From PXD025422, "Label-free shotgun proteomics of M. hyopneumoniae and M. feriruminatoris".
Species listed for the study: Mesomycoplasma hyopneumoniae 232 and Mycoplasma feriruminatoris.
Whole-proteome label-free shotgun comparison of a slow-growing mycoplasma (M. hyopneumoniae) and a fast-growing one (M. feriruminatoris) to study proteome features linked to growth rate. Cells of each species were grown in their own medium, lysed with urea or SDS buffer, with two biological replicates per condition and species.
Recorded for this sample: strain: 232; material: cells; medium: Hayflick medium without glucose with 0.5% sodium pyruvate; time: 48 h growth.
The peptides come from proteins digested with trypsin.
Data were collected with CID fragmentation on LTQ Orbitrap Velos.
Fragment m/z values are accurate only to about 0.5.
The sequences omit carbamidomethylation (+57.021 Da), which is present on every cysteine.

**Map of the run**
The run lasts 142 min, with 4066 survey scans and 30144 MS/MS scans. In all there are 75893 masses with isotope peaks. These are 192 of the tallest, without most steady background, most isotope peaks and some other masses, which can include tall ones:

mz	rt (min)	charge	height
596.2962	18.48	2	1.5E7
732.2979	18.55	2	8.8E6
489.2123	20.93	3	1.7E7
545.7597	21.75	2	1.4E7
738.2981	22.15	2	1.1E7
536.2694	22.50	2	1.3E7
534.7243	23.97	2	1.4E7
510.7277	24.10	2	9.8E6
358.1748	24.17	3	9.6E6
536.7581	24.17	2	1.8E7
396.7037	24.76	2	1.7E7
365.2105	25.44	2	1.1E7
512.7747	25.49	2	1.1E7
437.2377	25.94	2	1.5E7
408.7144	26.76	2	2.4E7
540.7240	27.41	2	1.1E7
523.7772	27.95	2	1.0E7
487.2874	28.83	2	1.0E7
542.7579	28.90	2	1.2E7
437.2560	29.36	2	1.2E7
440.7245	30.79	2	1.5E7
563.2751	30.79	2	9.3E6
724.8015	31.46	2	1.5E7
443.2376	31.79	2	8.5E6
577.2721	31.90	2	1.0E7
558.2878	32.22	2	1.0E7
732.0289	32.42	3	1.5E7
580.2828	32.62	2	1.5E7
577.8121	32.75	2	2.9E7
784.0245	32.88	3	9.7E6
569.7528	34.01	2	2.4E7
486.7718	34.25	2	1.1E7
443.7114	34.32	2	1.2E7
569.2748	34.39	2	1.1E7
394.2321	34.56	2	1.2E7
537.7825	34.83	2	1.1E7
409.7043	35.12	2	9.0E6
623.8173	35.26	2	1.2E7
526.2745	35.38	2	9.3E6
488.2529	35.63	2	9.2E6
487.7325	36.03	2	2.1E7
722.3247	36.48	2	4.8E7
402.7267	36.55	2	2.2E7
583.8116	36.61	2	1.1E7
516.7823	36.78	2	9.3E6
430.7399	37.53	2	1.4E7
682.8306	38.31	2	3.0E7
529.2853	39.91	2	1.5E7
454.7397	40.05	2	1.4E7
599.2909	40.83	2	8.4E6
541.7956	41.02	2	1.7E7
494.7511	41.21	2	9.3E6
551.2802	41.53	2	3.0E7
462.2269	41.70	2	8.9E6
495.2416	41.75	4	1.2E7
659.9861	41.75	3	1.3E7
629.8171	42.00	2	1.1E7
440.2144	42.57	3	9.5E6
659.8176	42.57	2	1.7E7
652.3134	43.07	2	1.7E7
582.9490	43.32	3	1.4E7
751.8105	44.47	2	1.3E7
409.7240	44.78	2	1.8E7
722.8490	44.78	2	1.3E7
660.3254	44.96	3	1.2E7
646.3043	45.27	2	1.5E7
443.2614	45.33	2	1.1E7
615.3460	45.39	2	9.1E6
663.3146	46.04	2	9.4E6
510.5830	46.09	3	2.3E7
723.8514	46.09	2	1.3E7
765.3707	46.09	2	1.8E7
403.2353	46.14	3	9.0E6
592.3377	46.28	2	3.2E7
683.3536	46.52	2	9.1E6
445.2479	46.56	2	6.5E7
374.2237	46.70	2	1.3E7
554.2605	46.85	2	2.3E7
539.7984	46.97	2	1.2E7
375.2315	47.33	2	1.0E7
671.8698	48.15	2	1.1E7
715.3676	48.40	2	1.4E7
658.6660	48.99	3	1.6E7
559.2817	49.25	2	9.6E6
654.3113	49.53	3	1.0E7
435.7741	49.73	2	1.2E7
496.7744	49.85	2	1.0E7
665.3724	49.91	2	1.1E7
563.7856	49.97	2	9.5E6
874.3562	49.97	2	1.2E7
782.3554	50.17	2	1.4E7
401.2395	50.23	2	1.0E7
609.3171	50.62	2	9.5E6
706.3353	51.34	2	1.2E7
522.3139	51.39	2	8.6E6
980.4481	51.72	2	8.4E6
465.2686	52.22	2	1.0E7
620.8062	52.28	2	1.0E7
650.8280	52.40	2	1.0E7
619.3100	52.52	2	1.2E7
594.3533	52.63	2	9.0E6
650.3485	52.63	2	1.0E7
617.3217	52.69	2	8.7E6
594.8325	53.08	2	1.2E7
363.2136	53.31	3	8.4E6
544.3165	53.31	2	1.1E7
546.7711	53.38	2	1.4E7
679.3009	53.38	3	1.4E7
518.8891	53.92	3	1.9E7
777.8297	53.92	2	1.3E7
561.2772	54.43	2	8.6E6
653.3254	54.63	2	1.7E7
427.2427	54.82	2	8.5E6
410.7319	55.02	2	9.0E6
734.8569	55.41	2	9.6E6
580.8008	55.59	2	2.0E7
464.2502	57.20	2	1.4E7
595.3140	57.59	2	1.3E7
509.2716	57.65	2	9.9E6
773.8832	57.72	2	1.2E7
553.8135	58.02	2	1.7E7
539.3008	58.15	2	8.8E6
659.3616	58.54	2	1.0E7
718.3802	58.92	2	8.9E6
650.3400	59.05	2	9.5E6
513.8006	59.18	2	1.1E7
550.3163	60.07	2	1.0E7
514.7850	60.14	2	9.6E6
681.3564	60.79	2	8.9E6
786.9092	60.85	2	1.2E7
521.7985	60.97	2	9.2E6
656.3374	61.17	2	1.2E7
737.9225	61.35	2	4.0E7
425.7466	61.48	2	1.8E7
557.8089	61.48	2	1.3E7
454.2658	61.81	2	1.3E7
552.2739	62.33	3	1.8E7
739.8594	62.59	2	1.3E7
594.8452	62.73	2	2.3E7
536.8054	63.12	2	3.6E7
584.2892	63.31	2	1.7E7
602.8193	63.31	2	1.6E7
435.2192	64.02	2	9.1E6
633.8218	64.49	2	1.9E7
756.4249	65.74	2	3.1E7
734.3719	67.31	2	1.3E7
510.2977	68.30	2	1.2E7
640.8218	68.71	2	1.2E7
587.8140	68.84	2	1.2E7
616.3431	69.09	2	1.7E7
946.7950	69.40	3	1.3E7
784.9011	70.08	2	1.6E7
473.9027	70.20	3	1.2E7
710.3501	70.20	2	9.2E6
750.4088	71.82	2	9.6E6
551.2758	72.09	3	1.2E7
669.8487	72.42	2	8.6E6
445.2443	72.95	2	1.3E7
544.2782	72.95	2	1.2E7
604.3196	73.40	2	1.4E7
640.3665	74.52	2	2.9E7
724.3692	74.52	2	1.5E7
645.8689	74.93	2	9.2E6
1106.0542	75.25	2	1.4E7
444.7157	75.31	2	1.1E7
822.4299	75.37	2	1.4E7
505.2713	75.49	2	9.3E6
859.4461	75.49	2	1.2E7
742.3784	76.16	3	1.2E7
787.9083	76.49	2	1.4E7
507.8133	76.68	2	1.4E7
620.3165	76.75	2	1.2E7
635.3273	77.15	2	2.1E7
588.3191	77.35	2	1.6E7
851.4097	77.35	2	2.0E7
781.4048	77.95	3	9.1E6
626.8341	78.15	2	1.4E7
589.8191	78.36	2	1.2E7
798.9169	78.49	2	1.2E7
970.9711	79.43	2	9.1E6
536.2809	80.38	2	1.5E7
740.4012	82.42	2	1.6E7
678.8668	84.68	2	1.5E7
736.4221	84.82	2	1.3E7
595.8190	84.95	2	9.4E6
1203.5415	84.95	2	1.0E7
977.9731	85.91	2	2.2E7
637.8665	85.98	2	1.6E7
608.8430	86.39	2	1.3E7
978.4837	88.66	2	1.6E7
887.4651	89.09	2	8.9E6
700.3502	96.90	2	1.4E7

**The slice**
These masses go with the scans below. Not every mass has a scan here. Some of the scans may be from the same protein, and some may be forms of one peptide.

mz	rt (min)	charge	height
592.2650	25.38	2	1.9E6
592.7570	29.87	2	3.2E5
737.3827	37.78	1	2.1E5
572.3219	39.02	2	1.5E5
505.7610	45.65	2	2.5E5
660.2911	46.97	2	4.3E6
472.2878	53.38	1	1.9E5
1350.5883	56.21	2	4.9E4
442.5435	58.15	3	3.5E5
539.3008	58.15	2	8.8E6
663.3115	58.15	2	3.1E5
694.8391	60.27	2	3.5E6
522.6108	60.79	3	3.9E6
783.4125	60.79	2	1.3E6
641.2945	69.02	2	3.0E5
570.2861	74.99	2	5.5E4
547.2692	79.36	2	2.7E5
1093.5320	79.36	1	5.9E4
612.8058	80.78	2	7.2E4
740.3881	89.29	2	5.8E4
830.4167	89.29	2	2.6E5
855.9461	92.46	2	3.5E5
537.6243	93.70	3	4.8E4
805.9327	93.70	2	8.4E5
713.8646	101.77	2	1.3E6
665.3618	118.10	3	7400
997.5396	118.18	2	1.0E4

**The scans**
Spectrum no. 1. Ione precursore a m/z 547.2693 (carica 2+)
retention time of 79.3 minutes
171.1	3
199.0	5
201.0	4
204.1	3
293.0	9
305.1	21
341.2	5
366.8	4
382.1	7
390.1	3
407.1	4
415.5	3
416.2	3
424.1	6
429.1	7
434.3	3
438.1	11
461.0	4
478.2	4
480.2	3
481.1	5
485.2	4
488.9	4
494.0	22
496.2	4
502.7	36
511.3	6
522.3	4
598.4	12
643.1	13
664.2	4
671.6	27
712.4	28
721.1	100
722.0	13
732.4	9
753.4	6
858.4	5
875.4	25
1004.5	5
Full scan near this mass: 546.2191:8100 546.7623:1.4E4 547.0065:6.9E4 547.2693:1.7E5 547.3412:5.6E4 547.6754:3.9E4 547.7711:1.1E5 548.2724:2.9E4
Fragment ions:
y3 382.1
y4 496.2
y6 753.4
b3 341.2
b5 598.4
b6 712.4
b7 875.4
b8 1004.5
y2-H2O 201.0
y4-H2O 478.2
b7-NH3 858.4
Best match: QVIWANYEA (prob. 99%)
From: Oligopeptidase F (pepF, Q600D5, Mesomycoplasma hyopneumoniae)

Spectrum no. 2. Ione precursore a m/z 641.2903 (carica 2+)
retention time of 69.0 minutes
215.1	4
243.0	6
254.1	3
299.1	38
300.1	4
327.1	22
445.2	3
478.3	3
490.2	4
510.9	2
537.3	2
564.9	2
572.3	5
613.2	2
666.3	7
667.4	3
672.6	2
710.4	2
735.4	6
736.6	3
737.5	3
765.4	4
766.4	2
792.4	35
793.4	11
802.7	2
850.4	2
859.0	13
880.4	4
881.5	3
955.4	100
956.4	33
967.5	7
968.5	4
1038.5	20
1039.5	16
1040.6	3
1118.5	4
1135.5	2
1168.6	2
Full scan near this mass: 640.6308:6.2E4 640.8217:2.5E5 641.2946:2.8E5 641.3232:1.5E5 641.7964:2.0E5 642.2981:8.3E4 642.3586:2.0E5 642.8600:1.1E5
Fragment ions:
y4 572.3
y5 735.4
y6 792.4
y7 955.4
y7++ 478.3
y8 1118.5
b2 327.1
b3 490.2
b8 1135.5
a2 299.1
y5 isotope 736.6
y6 isotope 793.4
y7 isotope 956.4
Best match: YYYGYYVYK (prob. 90%)
From: Oligopeptidase F (pepF, Q600D5, Mesomycoplasma hyopneumoniae)

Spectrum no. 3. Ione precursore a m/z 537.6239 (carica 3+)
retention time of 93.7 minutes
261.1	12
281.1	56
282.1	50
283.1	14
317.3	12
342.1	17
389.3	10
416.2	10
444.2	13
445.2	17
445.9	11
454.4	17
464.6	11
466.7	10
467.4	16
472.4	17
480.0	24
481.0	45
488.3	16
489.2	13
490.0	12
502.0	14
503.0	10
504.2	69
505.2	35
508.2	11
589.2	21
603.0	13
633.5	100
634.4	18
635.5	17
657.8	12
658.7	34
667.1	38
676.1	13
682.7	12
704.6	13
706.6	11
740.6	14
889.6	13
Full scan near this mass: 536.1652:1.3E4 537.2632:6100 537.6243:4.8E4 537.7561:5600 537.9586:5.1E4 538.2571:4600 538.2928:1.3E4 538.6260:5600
Fragment ions:
y5 633.5
y5++ 317.3
y6 704.6
y12++ 676.1
b2 261.1
b3 389.3
b6 706.6
b8++ 454.4
b9-H2O++ 481.0
y5 isotope 634.4
Best match: LFQFVANSAPIFEK (prob. 90%)
From: Oligopeptidase F (pepF, Q600D5, Mesomycoplasma hyopneumoniae)

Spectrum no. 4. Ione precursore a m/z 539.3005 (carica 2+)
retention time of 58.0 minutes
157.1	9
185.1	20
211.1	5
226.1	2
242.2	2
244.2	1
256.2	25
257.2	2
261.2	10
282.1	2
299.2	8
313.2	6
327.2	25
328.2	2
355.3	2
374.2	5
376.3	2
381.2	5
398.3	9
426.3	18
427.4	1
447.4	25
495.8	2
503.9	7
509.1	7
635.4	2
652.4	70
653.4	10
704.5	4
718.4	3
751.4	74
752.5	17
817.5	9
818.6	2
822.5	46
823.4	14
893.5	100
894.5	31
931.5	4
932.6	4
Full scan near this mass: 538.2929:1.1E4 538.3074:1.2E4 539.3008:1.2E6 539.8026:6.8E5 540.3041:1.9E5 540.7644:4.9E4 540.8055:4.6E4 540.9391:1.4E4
Fragment ions: nothing assigned
Best match: unassigned

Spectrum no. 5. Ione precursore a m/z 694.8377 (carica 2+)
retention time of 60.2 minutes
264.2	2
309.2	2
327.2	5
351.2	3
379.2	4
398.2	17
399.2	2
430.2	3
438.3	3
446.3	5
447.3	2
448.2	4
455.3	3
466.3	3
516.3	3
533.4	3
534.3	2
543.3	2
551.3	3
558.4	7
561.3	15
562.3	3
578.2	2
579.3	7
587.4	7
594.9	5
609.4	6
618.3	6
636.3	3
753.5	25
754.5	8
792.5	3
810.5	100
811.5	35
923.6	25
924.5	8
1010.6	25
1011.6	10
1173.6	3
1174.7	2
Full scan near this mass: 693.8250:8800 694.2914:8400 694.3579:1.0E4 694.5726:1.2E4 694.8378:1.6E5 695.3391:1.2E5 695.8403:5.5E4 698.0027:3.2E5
Fragment ions:
y4 446.3
y5 609.4
y7 753.5
y8 810.5
y9 923.6
y10 1010.6
y11 1173.6
y11++ 587.4
b4 379.2
b5 466.3
b6 579.3
b7 636.3
y8-H2O 792.5
b5-H2O 448.2
b6-H2O 561.3
b7-H2O 618.3
a4 351.2
a5 438.3
a6 551.3
y4 isotope 447.3
y7 isotope 754.5
y8 isotope 811.5
y9 isotope 924.5
y10 isotope 1011.6
y11 isotope 1174.7
Best match: SGAYSIGGSYGLEK (prob. 99%)
From: Oligopeptidase F (pepF, Q600D5, Mesomycoplasma hyopneumoniae)

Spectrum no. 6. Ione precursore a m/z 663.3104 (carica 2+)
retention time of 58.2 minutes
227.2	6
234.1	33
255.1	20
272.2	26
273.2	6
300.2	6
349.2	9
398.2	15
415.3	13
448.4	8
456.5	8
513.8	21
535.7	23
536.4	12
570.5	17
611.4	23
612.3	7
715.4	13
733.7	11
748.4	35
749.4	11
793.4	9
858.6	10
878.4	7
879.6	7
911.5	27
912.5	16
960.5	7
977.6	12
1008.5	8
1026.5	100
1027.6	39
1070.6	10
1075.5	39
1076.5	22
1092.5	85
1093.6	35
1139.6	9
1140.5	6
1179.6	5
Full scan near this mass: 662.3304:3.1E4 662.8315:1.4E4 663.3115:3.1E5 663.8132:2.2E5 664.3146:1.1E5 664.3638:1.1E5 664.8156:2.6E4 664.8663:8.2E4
Fragment ions:
y2 234.1
y3 349.2
y4 448.4
y5 611.4
y6 748.4
y7 911.5
y7++ 456.5
y8 1026.5
y8++ 513.8
y9 1139.6
y9++ 570.5
b2 300.2
b3 415.3
b5 715.4
b6 878.4
b7 977.6
b8 1092.5
b9 1179.6
y8-H2O 1008.5
b3-NH3 398.2
b7-NH3 960.5
a2 272.2
y5 isotope 612.3
y6 isotope 749.4
y7 isotope 912.5
y8 isotope 1027.6
b8 isotope 1093.6
y9 isotope 1140.5
Best match: WIDYHYVDSK (prob. 99%)
From: Oligopeptidase F (pepF, Q600D5, Mesomycoplasma hyopneumoniae)

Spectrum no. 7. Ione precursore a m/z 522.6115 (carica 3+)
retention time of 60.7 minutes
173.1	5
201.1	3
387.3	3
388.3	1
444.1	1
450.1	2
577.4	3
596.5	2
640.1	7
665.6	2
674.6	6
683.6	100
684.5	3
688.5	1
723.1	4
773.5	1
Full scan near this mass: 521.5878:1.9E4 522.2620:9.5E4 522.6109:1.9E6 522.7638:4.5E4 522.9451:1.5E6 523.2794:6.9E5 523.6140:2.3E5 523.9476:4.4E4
Fragment ions:
y5 577.4
y7 773.5
y7++ 387.3
y11++ 640.1
y12++ 683.6
b2 201.1
y12-H2O++ 674.6
a2 173.1
Best match: SLSSDRFPVTSLEK (prob. 90%)
From: Oligopeptidase F (pepF, Q600D5, Mesomycoplasma hyopneumoniae)

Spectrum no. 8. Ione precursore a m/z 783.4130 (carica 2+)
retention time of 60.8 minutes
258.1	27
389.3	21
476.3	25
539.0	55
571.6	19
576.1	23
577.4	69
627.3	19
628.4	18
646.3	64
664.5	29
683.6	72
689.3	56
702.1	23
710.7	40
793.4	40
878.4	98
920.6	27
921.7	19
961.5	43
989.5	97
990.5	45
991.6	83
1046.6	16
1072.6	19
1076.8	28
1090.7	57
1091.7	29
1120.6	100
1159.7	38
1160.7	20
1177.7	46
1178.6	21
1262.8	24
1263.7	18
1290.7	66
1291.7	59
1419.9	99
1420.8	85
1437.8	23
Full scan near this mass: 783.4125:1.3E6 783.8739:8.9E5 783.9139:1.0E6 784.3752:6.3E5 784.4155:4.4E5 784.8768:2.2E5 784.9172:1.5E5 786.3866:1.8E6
Fragment ions:
y3 389.3
y4 476.3
y5 577.4
y8 920.6
y9 1076.8
y9++ 539.0
y12++ 683.6
b6 646.3
b7 793.4
b9 989.5
b10 1090.7
b11 1177.7
b12 1290.7
b13 1419.9
b13++ 710.7
y2-H2O 258.1
b10-H2O 1072.6
b11-H2O 1159.7
a12 1262.8
y8 isotope 921.7
b9 isotope 990.5
b10 isotope 1091.7
b11 isotope 1178.6
b12 isotope 1291.7
b13 isotope 1420.8
Best match: SLSSDRFPVTSLEK (prob. 99%)
From: Oligopeptidase F (pepF, Q600D5, Mesomycoplasma hyopneumoniae)

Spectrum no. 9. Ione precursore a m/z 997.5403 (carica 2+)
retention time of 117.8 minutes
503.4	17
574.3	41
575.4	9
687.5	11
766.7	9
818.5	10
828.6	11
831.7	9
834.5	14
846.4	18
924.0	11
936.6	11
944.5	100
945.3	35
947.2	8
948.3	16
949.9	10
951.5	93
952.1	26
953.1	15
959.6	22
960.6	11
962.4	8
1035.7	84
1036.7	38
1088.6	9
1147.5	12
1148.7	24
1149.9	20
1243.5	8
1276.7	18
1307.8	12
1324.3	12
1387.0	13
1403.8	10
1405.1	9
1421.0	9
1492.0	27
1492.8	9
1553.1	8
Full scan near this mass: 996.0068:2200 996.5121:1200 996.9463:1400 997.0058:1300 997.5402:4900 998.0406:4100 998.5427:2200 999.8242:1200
Fragment ions:
y5 574.3
y6 687.5
y7 834.5
y9 1035.7
y10 1148.7
y11 1276.7
b7 846.4
b8 959.6
b11 1307.8
b7-H2O 828.6
b12-NH3 1403.8
a7 818.5
b4 or y4 503.4
y13 or b13 1492.0
y5 isotope 575.4
b8 isotope 960.6
y9 isotope 1036.7
y10 isotope 1149.9
Best match: FEILSQQISNFIATVQR (prob. 99%)
From: Oligopeptidase F (pepF, Q600D5, Mesomycoplasma hyopneumoniae)

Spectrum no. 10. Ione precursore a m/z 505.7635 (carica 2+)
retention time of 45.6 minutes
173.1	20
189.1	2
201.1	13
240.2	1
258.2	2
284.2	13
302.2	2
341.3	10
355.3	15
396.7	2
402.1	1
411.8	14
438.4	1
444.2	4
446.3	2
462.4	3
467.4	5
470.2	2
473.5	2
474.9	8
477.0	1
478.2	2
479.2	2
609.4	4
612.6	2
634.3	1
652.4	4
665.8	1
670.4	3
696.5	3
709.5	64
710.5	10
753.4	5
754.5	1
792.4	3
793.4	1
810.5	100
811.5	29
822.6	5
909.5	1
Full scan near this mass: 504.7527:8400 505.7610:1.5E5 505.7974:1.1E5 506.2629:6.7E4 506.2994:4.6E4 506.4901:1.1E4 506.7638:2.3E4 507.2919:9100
Against scan 5, the neutral mass is about 378.15 Da lighter. Shared peaks include scan 5's y4, y5, y7 and y8. Shifted by that mass: scan 5's b6 to 201.1 (b2 here).
Fragment ions:
y4 446.3
y5 609.4
y6 696.5
y7 753.4
y8 810.5
y9++ 462.4
b2 201.1
y8-H2O 792.4
a2 173.1
y7 isotope 754.5
y8 isotope 811.5
Best match: SIGGSYGLEK (prob. 99%)
From: Oligopeptidase F (pepF, Q600D5, Mesomycoplasma hyopneumoniae)

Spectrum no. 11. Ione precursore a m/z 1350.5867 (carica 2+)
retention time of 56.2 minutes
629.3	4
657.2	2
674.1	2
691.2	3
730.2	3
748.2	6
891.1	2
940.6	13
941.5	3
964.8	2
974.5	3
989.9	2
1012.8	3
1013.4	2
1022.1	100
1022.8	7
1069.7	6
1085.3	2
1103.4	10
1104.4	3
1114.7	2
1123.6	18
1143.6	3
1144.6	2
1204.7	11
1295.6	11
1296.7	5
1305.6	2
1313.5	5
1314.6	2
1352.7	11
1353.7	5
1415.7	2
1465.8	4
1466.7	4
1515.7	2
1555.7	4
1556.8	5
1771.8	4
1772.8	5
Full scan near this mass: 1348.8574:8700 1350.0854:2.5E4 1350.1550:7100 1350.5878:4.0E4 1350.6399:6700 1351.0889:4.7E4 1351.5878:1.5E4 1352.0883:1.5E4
Fragment ions: nothing assigned
Best match: unidentified

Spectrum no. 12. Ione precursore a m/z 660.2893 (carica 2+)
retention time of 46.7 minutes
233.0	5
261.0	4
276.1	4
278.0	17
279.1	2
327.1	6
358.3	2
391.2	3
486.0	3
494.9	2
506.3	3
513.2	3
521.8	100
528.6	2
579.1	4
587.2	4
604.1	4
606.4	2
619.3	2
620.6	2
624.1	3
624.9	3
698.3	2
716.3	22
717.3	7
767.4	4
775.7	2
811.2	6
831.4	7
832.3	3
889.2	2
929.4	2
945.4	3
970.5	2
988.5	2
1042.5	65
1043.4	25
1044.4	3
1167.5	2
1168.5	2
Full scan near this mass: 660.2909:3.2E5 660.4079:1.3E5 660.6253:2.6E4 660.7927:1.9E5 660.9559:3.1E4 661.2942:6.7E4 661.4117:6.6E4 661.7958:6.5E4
Fragment ions:
y2 276.1
y3 391.2
y4 506.3
y6 716.3
y7 831.4
y8 945.4
y9 1042.5
y9++ 521.8
b2 278.0
b5 604.1
b8 929.4
y6-H2O 698.3
b2-NH3 261.0
b5-NH3 587.2
y6 isotope 717.3
y7 isotope 832.3
y9 isotope 1043.4
Best match: YNPNDPLDDEK (prob. 99%)
From: Oligopeptidase F (pepF, Q600D5, Mesomycoplasma hyopneumoniae)

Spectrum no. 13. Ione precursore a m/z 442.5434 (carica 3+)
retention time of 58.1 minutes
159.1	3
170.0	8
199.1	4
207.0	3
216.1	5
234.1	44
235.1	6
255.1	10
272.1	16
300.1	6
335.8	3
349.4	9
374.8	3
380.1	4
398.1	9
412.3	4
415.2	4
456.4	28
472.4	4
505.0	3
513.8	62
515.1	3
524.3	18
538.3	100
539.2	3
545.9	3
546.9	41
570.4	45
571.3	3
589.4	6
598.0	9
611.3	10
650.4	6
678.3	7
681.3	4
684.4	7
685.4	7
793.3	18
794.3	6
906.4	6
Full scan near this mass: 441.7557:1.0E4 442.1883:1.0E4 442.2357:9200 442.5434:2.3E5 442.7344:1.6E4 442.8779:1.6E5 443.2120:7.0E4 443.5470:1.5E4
The same neutral mass as scan 6, at another charge and at about the same time. Shared peaks include that scan's b2, b3, y2, y5, y7++, y8++ and y9++.
Fragment ions:
y2 234.1
y5 611.3
y7++ 456.4
y8++ 513.8
y9++ 570.4
b2 300.1
b3 415.2
b8++ 546.9
y2-H2O 216.1
b3-NH3 398.1
a2 272.1
b5-H2O++ or y3 349.4
Best match: WIDYHYVDSK (prob. 99%)
From: Oligopeptidase F (pepF, Q600D5, Mesomycoplasma hyopneumoniae)

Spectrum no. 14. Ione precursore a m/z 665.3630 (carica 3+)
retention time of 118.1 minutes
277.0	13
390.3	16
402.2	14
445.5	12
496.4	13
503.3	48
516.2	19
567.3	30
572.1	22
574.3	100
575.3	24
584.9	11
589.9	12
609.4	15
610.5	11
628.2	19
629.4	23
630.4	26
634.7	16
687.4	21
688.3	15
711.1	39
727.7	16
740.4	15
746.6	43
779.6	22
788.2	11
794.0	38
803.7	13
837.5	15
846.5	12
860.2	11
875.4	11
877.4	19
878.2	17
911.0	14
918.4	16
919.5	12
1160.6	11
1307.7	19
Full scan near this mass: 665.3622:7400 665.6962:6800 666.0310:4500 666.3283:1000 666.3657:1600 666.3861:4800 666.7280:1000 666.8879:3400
Same neutral mass as scan 9, at another charge and at about the same time. Shared peaks include that scan's b11, y5 and y6.
Fragment ions:
y3 402.2
y5 574.3
y6 687.4
b2 277.0
b3 390.3
b10 1160.6
b11 1307.7
b12++ 711.1
y14-H2O++ 794.0
b10-H2O++ 572.1
b15-H2O++ 837.5
y4 or b4 503.3
y13++ or b13++ 746.6
b7 or b15++ 846.5
y5 isotope 575.3
Best match: FEILSQQISNFIATVQR (prob. 99%)
From: Oligopeptidase F (pepF, Q600D5, Mesomycoplasma hyopneumoniae)

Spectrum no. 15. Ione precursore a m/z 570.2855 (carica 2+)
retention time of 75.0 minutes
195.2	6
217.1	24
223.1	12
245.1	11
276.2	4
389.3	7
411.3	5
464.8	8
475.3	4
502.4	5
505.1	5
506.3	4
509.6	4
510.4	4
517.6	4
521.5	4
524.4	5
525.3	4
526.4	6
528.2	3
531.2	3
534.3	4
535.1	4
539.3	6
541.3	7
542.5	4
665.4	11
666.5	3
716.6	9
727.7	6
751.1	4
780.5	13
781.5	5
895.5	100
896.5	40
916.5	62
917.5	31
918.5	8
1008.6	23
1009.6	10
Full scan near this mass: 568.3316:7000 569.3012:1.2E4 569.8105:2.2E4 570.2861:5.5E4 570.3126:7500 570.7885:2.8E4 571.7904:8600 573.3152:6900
Fragment ions:
y2 276.2
y3 389.3
y4 502.4
y5 665.4
y6 780.5
y7 895.5
y8 1008.6
b2 245.1
b4 475.3
a2 217.1
y5 isotope 666.5
y6 isotope 781.5
y7 isotope 896.5
y8 isotope 1009.6
Best match: MLDDYLLEK (prob. 99%)
From: Oligopeptidase F (pepF, Q600D5, Mesomycoplasma hyopneumoniae)

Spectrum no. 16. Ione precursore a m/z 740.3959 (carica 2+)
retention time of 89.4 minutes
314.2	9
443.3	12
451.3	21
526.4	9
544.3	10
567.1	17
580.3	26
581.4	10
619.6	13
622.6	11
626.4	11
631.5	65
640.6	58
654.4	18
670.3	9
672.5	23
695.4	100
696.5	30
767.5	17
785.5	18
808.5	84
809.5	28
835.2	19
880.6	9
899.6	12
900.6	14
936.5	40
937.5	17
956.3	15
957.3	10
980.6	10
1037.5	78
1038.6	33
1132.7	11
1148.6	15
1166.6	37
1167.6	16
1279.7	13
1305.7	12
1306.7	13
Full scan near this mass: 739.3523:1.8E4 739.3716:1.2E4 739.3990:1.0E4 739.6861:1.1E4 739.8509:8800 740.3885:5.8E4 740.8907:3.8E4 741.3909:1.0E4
Fragment ions:
y3 451.3
y4 580.3
y5 695.4
y6 808.5
y7 936.5
y8 1037.5
y9 1166.6
y10 1279.7
y10++ 640.6
b3 314.2
b4 443.3
b5 544.3
b6 672.5
b7 785.5
b8 900.6
b11 1305.7
y9-H2O 1148.6
y10-H2O++ 631.5
b5-H2O 526.4
b6-H2O 654.4
b7-H2O 767.5
y4 isotope 581.4
y5 isotope 696.5
y6 isotope 809.5
y7 isotope 937.5
y8 isotope 1038.6
y9 isotope 1167.6
b11 isotope 1306.7
Best match: SLLETQIDEYIR (prob. 90%)
From: Oligopeptidase F (pepF, Q600D5, Mesomycoplasma hyopneumoniae)

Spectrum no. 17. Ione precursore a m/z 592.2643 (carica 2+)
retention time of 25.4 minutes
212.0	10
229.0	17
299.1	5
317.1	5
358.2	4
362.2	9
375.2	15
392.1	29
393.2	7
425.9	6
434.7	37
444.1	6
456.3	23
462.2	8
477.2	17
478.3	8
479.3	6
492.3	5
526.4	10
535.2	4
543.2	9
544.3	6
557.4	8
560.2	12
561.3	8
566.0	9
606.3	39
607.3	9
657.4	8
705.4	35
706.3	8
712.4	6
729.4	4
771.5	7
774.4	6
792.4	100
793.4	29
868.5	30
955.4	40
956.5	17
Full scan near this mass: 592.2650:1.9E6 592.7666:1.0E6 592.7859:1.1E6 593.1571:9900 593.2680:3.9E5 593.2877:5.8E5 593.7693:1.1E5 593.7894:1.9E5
Fragment ions:
y3 362.2
y4 477.2
y5 606.3
y6 705.4
y7 792.4
y8 955.4
y9++ 535.2
b2 229.0
b3 392.1
y7-H2O 774.4
y9-H2O++ 526.4
b2-NH3 212.0
b3-NH3 375.2
b4-NH3 462.2
b5-H2O 560.2
b3 isotope 393.2
y5 isotope 607.3
y6 isotope 706.3
y7 isotope 793.4
y8 isotope 956.5
Best match: NNYSVEDSQK (prob. 99%)
From: Oligopeptidase F (pepF, Q600D5, Mesomycoplasma hyopneumoniae)

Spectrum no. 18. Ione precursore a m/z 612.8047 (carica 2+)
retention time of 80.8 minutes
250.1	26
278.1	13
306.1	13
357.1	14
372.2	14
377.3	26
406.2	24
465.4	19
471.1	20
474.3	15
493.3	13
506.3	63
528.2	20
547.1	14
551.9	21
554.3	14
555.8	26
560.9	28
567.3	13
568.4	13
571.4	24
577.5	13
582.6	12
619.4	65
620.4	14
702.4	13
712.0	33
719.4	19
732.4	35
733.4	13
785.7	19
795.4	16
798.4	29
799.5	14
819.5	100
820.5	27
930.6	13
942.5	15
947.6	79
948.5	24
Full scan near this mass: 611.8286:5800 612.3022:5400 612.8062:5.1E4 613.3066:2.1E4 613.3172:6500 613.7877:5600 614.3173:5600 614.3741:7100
Fragment ions:
y3 306.1
y4 377.3
y5 506.3
y6 619.4
y7 732.4
y8 819.5
y9 947.6
b2 278.1
b3 406.2
b4 493.3
b6 719.4
y9-NH3 930.6
b6-NH3 702.4
a2 250.1
y6 isotope 620.4
y7 isotope 733.4
y8 isotope 820.5
y9 isotope 948.5
Best match: NYQSLLEASLS (prob. 90%)
From: Oligopeptidase F (pepF, Q600D5, Mesomycoplasma hyopneumoniae)

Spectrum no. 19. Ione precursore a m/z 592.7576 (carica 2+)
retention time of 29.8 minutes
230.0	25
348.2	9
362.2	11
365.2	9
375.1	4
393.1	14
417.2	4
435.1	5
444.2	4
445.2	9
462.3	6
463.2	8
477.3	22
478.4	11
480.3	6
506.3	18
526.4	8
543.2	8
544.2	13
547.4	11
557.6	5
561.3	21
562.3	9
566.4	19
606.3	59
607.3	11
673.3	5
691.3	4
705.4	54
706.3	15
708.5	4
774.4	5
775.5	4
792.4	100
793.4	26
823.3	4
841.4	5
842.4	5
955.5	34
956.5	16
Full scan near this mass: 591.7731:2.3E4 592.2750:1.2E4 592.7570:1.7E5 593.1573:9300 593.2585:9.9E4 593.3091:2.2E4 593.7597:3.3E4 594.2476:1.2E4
Against scan 17, the neutral mass is about 0.99 Da heavier. The peaks in common include that scan's y3, y4, y5, y6, y7 and y8.
Fragment ions:
y3 362.2
y4 477.3
y5 606.3
y6 705.4
y7 792.4
y8 955.5
b2 230.0
b3 393.1
b4 480.3
b6 708.5
b7 823.3
y7-H2O 774.4
b3-H2O 375.1
b4-H2O 462.3
b4-NH3 463.2
b5-H2O 561.3
b6-NH3 691.3
a3 365.2
y5 isotope 607.3
y6 isotope 706.3
y7 isotope 793.4
y8 isotope 956.5
Best match: NN[Deamidated]YSVEDSQK (prob. 65%) / N[Deamidated]NYSVEDSQK (prob. 35%)
Too few site-determining ions to place the modification firmly.
From: Oligopeptidase F (pepF, Q600D5, Mesomycoplasma hyopneumoniae)

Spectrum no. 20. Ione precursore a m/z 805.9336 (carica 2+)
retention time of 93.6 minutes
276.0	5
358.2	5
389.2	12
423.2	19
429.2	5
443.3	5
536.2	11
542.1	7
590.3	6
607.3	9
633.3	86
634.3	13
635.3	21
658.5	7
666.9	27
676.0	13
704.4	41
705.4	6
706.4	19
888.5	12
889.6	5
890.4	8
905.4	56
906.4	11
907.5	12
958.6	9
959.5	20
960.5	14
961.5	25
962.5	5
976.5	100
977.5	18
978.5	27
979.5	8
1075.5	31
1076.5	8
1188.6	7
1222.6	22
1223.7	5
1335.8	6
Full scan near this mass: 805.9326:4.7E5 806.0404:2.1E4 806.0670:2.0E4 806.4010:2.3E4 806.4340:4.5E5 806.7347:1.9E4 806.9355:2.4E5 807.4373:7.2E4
Same neutral mass as scan 3, at another charge and at about the same time. Shared peaks include scan 3's b3, b6, y5, y6 and y12++.
Fragment ions:
y2 276.0
y3 423.2
y5 633.3
y6 704.4
y8 905.4
y9 976.5
y10 1075.5
y11 1222.6
y12++ 676.0
b3 389.2
b5 635.3
b6 706.4
b8 907.5
b9 978.5
b11 1188.6
b12 1335.8
y9-NH3 959.5
y12-H2O++ 666.9
b8-NH3 890.4
b9-NH3 961.5
a5 607.3
b4 or y4 536.2
y5 isotope 634.3
y6 isotope 705.4
y8 isotope 906.4
y9-NH3 isotope 960.5
b9-NH3 isotope 962.5
y9 isotope 977.5
b9 isotope 979.5
y10 isotope 1076.5
y11 isotope 1223.7
Best match: LFQFVANSAPIFEK (prob. 99%)
From: Oligopeptidase F (pepF, Q600D5, Mesomycoplasma hyopneumoniae)

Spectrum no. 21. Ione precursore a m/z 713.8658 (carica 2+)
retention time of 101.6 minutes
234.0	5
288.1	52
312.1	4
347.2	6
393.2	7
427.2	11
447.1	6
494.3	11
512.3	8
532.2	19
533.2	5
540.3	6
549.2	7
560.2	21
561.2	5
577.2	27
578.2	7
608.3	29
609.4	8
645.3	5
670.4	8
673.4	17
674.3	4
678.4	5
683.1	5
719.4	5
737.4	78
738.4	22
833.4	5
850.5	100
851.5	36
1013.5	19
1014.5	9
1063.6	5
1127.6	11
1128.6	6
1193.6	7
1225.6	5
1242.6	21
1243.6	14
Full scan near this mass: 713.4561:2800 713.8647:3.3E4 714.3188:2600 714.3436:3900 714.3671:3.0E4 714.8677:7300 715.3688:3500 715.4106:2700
Fragment ions:
y2 234.0
y3 347.2
y4 494.3
y5 608.3
y6 737.4
y7 850.5
y8 1013.5
y9 1127.6
y10 1242.6
y11++ 678.4
b5 577.2
b10 1193.6
y6-H2O 719.4
y7-NH3 833.4
y10-NH3 1225.6
b5-NH3 560.2
b6-NH3 673.4
b9-NH3 1063.6
a5 549.2
b5-NH3 isotope 561.2
b5 isotope 578.2
y5 isotope 609.4
b6-NH3 isotope 674.3
y6 isotope 738.4
y7 isotope 851.5
y8 isotope 1014.5
y9 isotope 1128.6
y10 isotope 1243.6
Best match: ALDNYIENFLSK (prob. 99%)
From: Oligopeptidase F (pepF, Q600D5, Mesomycoplasma hyopneumoniae)

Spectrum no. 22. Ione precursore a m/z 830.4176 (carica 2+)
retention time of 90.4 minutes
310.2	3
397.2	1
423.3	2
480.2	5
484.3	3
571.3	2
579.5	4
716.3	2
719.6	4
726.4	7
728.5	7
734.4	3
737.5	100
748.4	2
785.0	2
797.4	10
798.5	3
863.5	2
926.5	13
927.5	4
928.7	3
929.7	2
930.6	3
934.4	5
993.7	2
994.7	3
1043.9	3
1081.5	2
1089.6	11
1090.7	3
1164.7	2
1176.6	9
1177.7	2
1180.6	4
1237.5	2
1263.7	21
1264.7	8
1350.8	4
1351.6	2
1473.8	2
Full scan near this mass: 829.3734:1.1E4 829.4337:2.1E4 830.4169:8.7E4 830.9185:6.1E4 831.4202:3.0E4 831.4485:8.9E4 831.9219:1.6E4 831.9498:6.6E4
Fragment ions:
y2 310.2
y3 423.3
y4 480.2
y5 579.5
y6 726.4
y7 797.4
y8 926.5
y9 1089.6
y10 1176.6
y11 1263.7
y13++ 737.5
b4 397.2
b5 484.3
b6 571.3
b7 734.4
b8 863.5
b9 934.4
b10 1081.5
b11 1180.6
b13 1350.8
y13-H2O++ 728.5
b7-H2O 716.3
y7 isotope 798.5
y8 isotope 927.5
y9 isotope 1090.7
y10 isotope 1177.7
y11 isotope 1264.7
b13 isotope 1351.6
Best match: GEPISSYEAFVGIYK (prob. 99%)
From: Oligopeptidase F (pepF, Q600D5, Mesomycoplasma hyopneumoniae)

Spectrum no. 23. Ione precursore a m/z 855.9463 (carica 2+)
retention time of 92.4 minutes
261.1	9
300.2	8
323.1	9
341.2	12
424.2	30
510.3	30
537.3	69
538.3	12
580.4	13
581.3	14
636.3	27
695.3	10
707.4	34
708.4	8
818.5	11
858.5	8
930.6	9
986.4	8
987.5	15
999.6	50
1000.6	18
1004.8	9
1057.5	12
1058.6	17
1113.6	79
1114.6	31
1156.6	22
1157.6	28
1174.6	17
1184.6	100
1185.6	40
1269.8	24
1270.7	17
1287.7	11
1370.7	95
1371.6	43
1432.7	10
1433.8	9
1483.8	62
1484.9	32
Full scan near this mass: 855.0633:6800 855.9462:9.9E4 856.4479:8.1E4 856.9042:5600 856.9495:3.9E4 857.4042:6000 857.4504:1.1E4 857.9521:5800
Compared with scan 1, the neutral mass is about 617.35 Da heavier. Recurring here: that scan's b3. Moved by the same mass: scan 1's y3 to 999.6 (y8 here), y4 to 1113.6 (y9 here), y6 to 1370.7 (y11 here).
Fragment ions:
y2 261.1
y3 424.2
y4 537.3
y5 636.3
y6 707.4
y8 999.6
y9 1113.6
y10 1184.6
y11 1370.7
y12 1483.8
b3 341.2
b10 1174.6
b11 1287.7
b3-H2O 323.1
b4-NH3 510.3
b5-H2O 580.4
b5-NH3 581.3
b6-NH3 695.3
b7-NH3 858.5
b8-H2O 986.4
b8-NH3 987.5
b9-H2O 1057.5
b9-NH3 1058.6
b10-H2O 1156.6
b10-NH3 1157.6
b12-H2O 1432.7
y4 isotope 538.3
y6 isotope 708.4
y8 isotope 1000.6
y9 isotope 1114.6
y10 isotope 1185.6
y11 isotope 1371.6
b12-H2O isotope 1433.8
y12 isotope 1484.9
Best match: QVIWANYEAVLYNK (prob. 99%)
From: Oligopeptidase F (pepF, Q600D5, Mesomycoplasma hyopneumoniae)

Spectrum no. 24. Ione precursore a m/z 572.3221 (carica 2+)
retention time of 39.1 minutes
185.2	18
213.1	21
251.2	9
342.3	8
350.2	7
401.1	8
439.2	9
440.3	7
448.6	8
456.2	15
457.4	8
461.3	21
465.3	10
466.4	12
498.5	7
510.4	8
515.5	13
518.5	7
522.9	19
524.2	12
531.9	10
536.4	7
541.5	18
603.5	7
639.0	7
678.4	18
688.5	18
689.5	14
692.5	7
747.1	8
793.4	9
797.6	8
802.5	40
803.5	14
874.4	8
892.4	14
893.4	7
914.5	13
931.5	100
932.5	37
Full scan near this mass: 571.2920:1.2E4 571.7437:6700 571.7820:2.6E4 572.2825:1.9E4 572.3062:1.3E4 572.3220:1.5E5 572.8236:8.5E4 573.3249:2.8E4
Fragment ions:
y4 461.3
y6 688.5
y7 802.5
y8 931.5
y8++ 466.4
y9++ 522.9
b2 213.1
b3 342.3
b4 456.2
y8-NH3 914.5
b4-NH3 439.2
a2 185.2
y7 isotope 803.5
y8 isotope 932.5
Best match: VIENINSQVK (prob. 99%)
From: Sn-glycerol-3-phosphate transport system permease (ugpE, Q600S2, Mesomycoplasma hyopneumoniae)

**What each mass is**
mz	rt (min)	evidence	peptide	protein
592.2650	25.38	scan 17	NNYSVEDSQK	pepF
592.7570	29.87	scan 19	NN[Deamidated]YSVEDSQK (site uncertain)	pepF
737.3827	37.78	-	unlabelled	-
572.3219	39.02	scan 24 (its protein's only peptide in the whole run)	VIENINSQVK	ugpE (rests on one peptide)
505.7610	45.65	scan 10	SIGGSYGLEK	pepF
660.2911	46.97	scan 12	YNPNDPLDDEK	pepF
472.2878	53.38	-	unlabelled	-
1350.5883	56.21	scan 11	unlabelled	-
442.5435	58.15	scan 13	WIDYHYVDSK	pepF
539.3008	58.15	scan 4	unlabelled	-
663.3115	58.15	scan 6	WIDYHYVDSK	pepF
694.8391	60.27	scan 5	SGAYSIGGSYGLEK	pepF
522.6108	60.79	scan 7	SLSSDRFPVTSLEK	pepF
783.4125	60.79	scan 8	SLSSDRFPVTSLEK	pepF
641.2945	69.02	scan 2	YYYGYYVYK	pepF
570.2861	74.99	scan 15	MLDDYLLEK	pepF
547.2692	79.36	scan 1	QVIWANYEA	pepF
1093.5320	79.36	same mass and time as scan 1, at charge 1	QVIWANYEA	pepF
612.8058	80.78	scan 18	NYQSLLEASLS	pepF
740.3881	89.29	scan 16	SLLETQIDEYIR	pepF
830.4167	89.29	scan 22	GEPISSYEAFVGIYK	pepF
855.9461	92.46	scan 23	QVIWANYEAVLYNK	pepF
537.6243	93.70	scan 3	LFQFVANSAPIFEK	pepF
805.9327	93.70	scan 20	LFQFVANSAPIFEK	pepF
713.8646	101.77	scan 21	ALDNYIENFLSK	pepF
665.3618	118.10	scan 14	FEILSQQISNFIATVQR	pepF
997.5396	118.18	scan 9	FEILSQQISNFIATVQR	pepF

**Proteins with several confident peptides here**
- Scans 1, 2, 3, 5, 6, 7, 8, 9, 10, 12, 13, 14, 15, 16, 17, 18, 19, 20, 21, 22 and 23: 16 peptides of Oligopeptidase F (pepF, Q600D5, Mesomycoplasma hyopneumoniae). These scans cover residues 246-281, 312-321, 346-355, 357-370, 426-434, 442-472, 476-490, 496-506, 517-525, 547-558 and 586-597 of its 607 residues.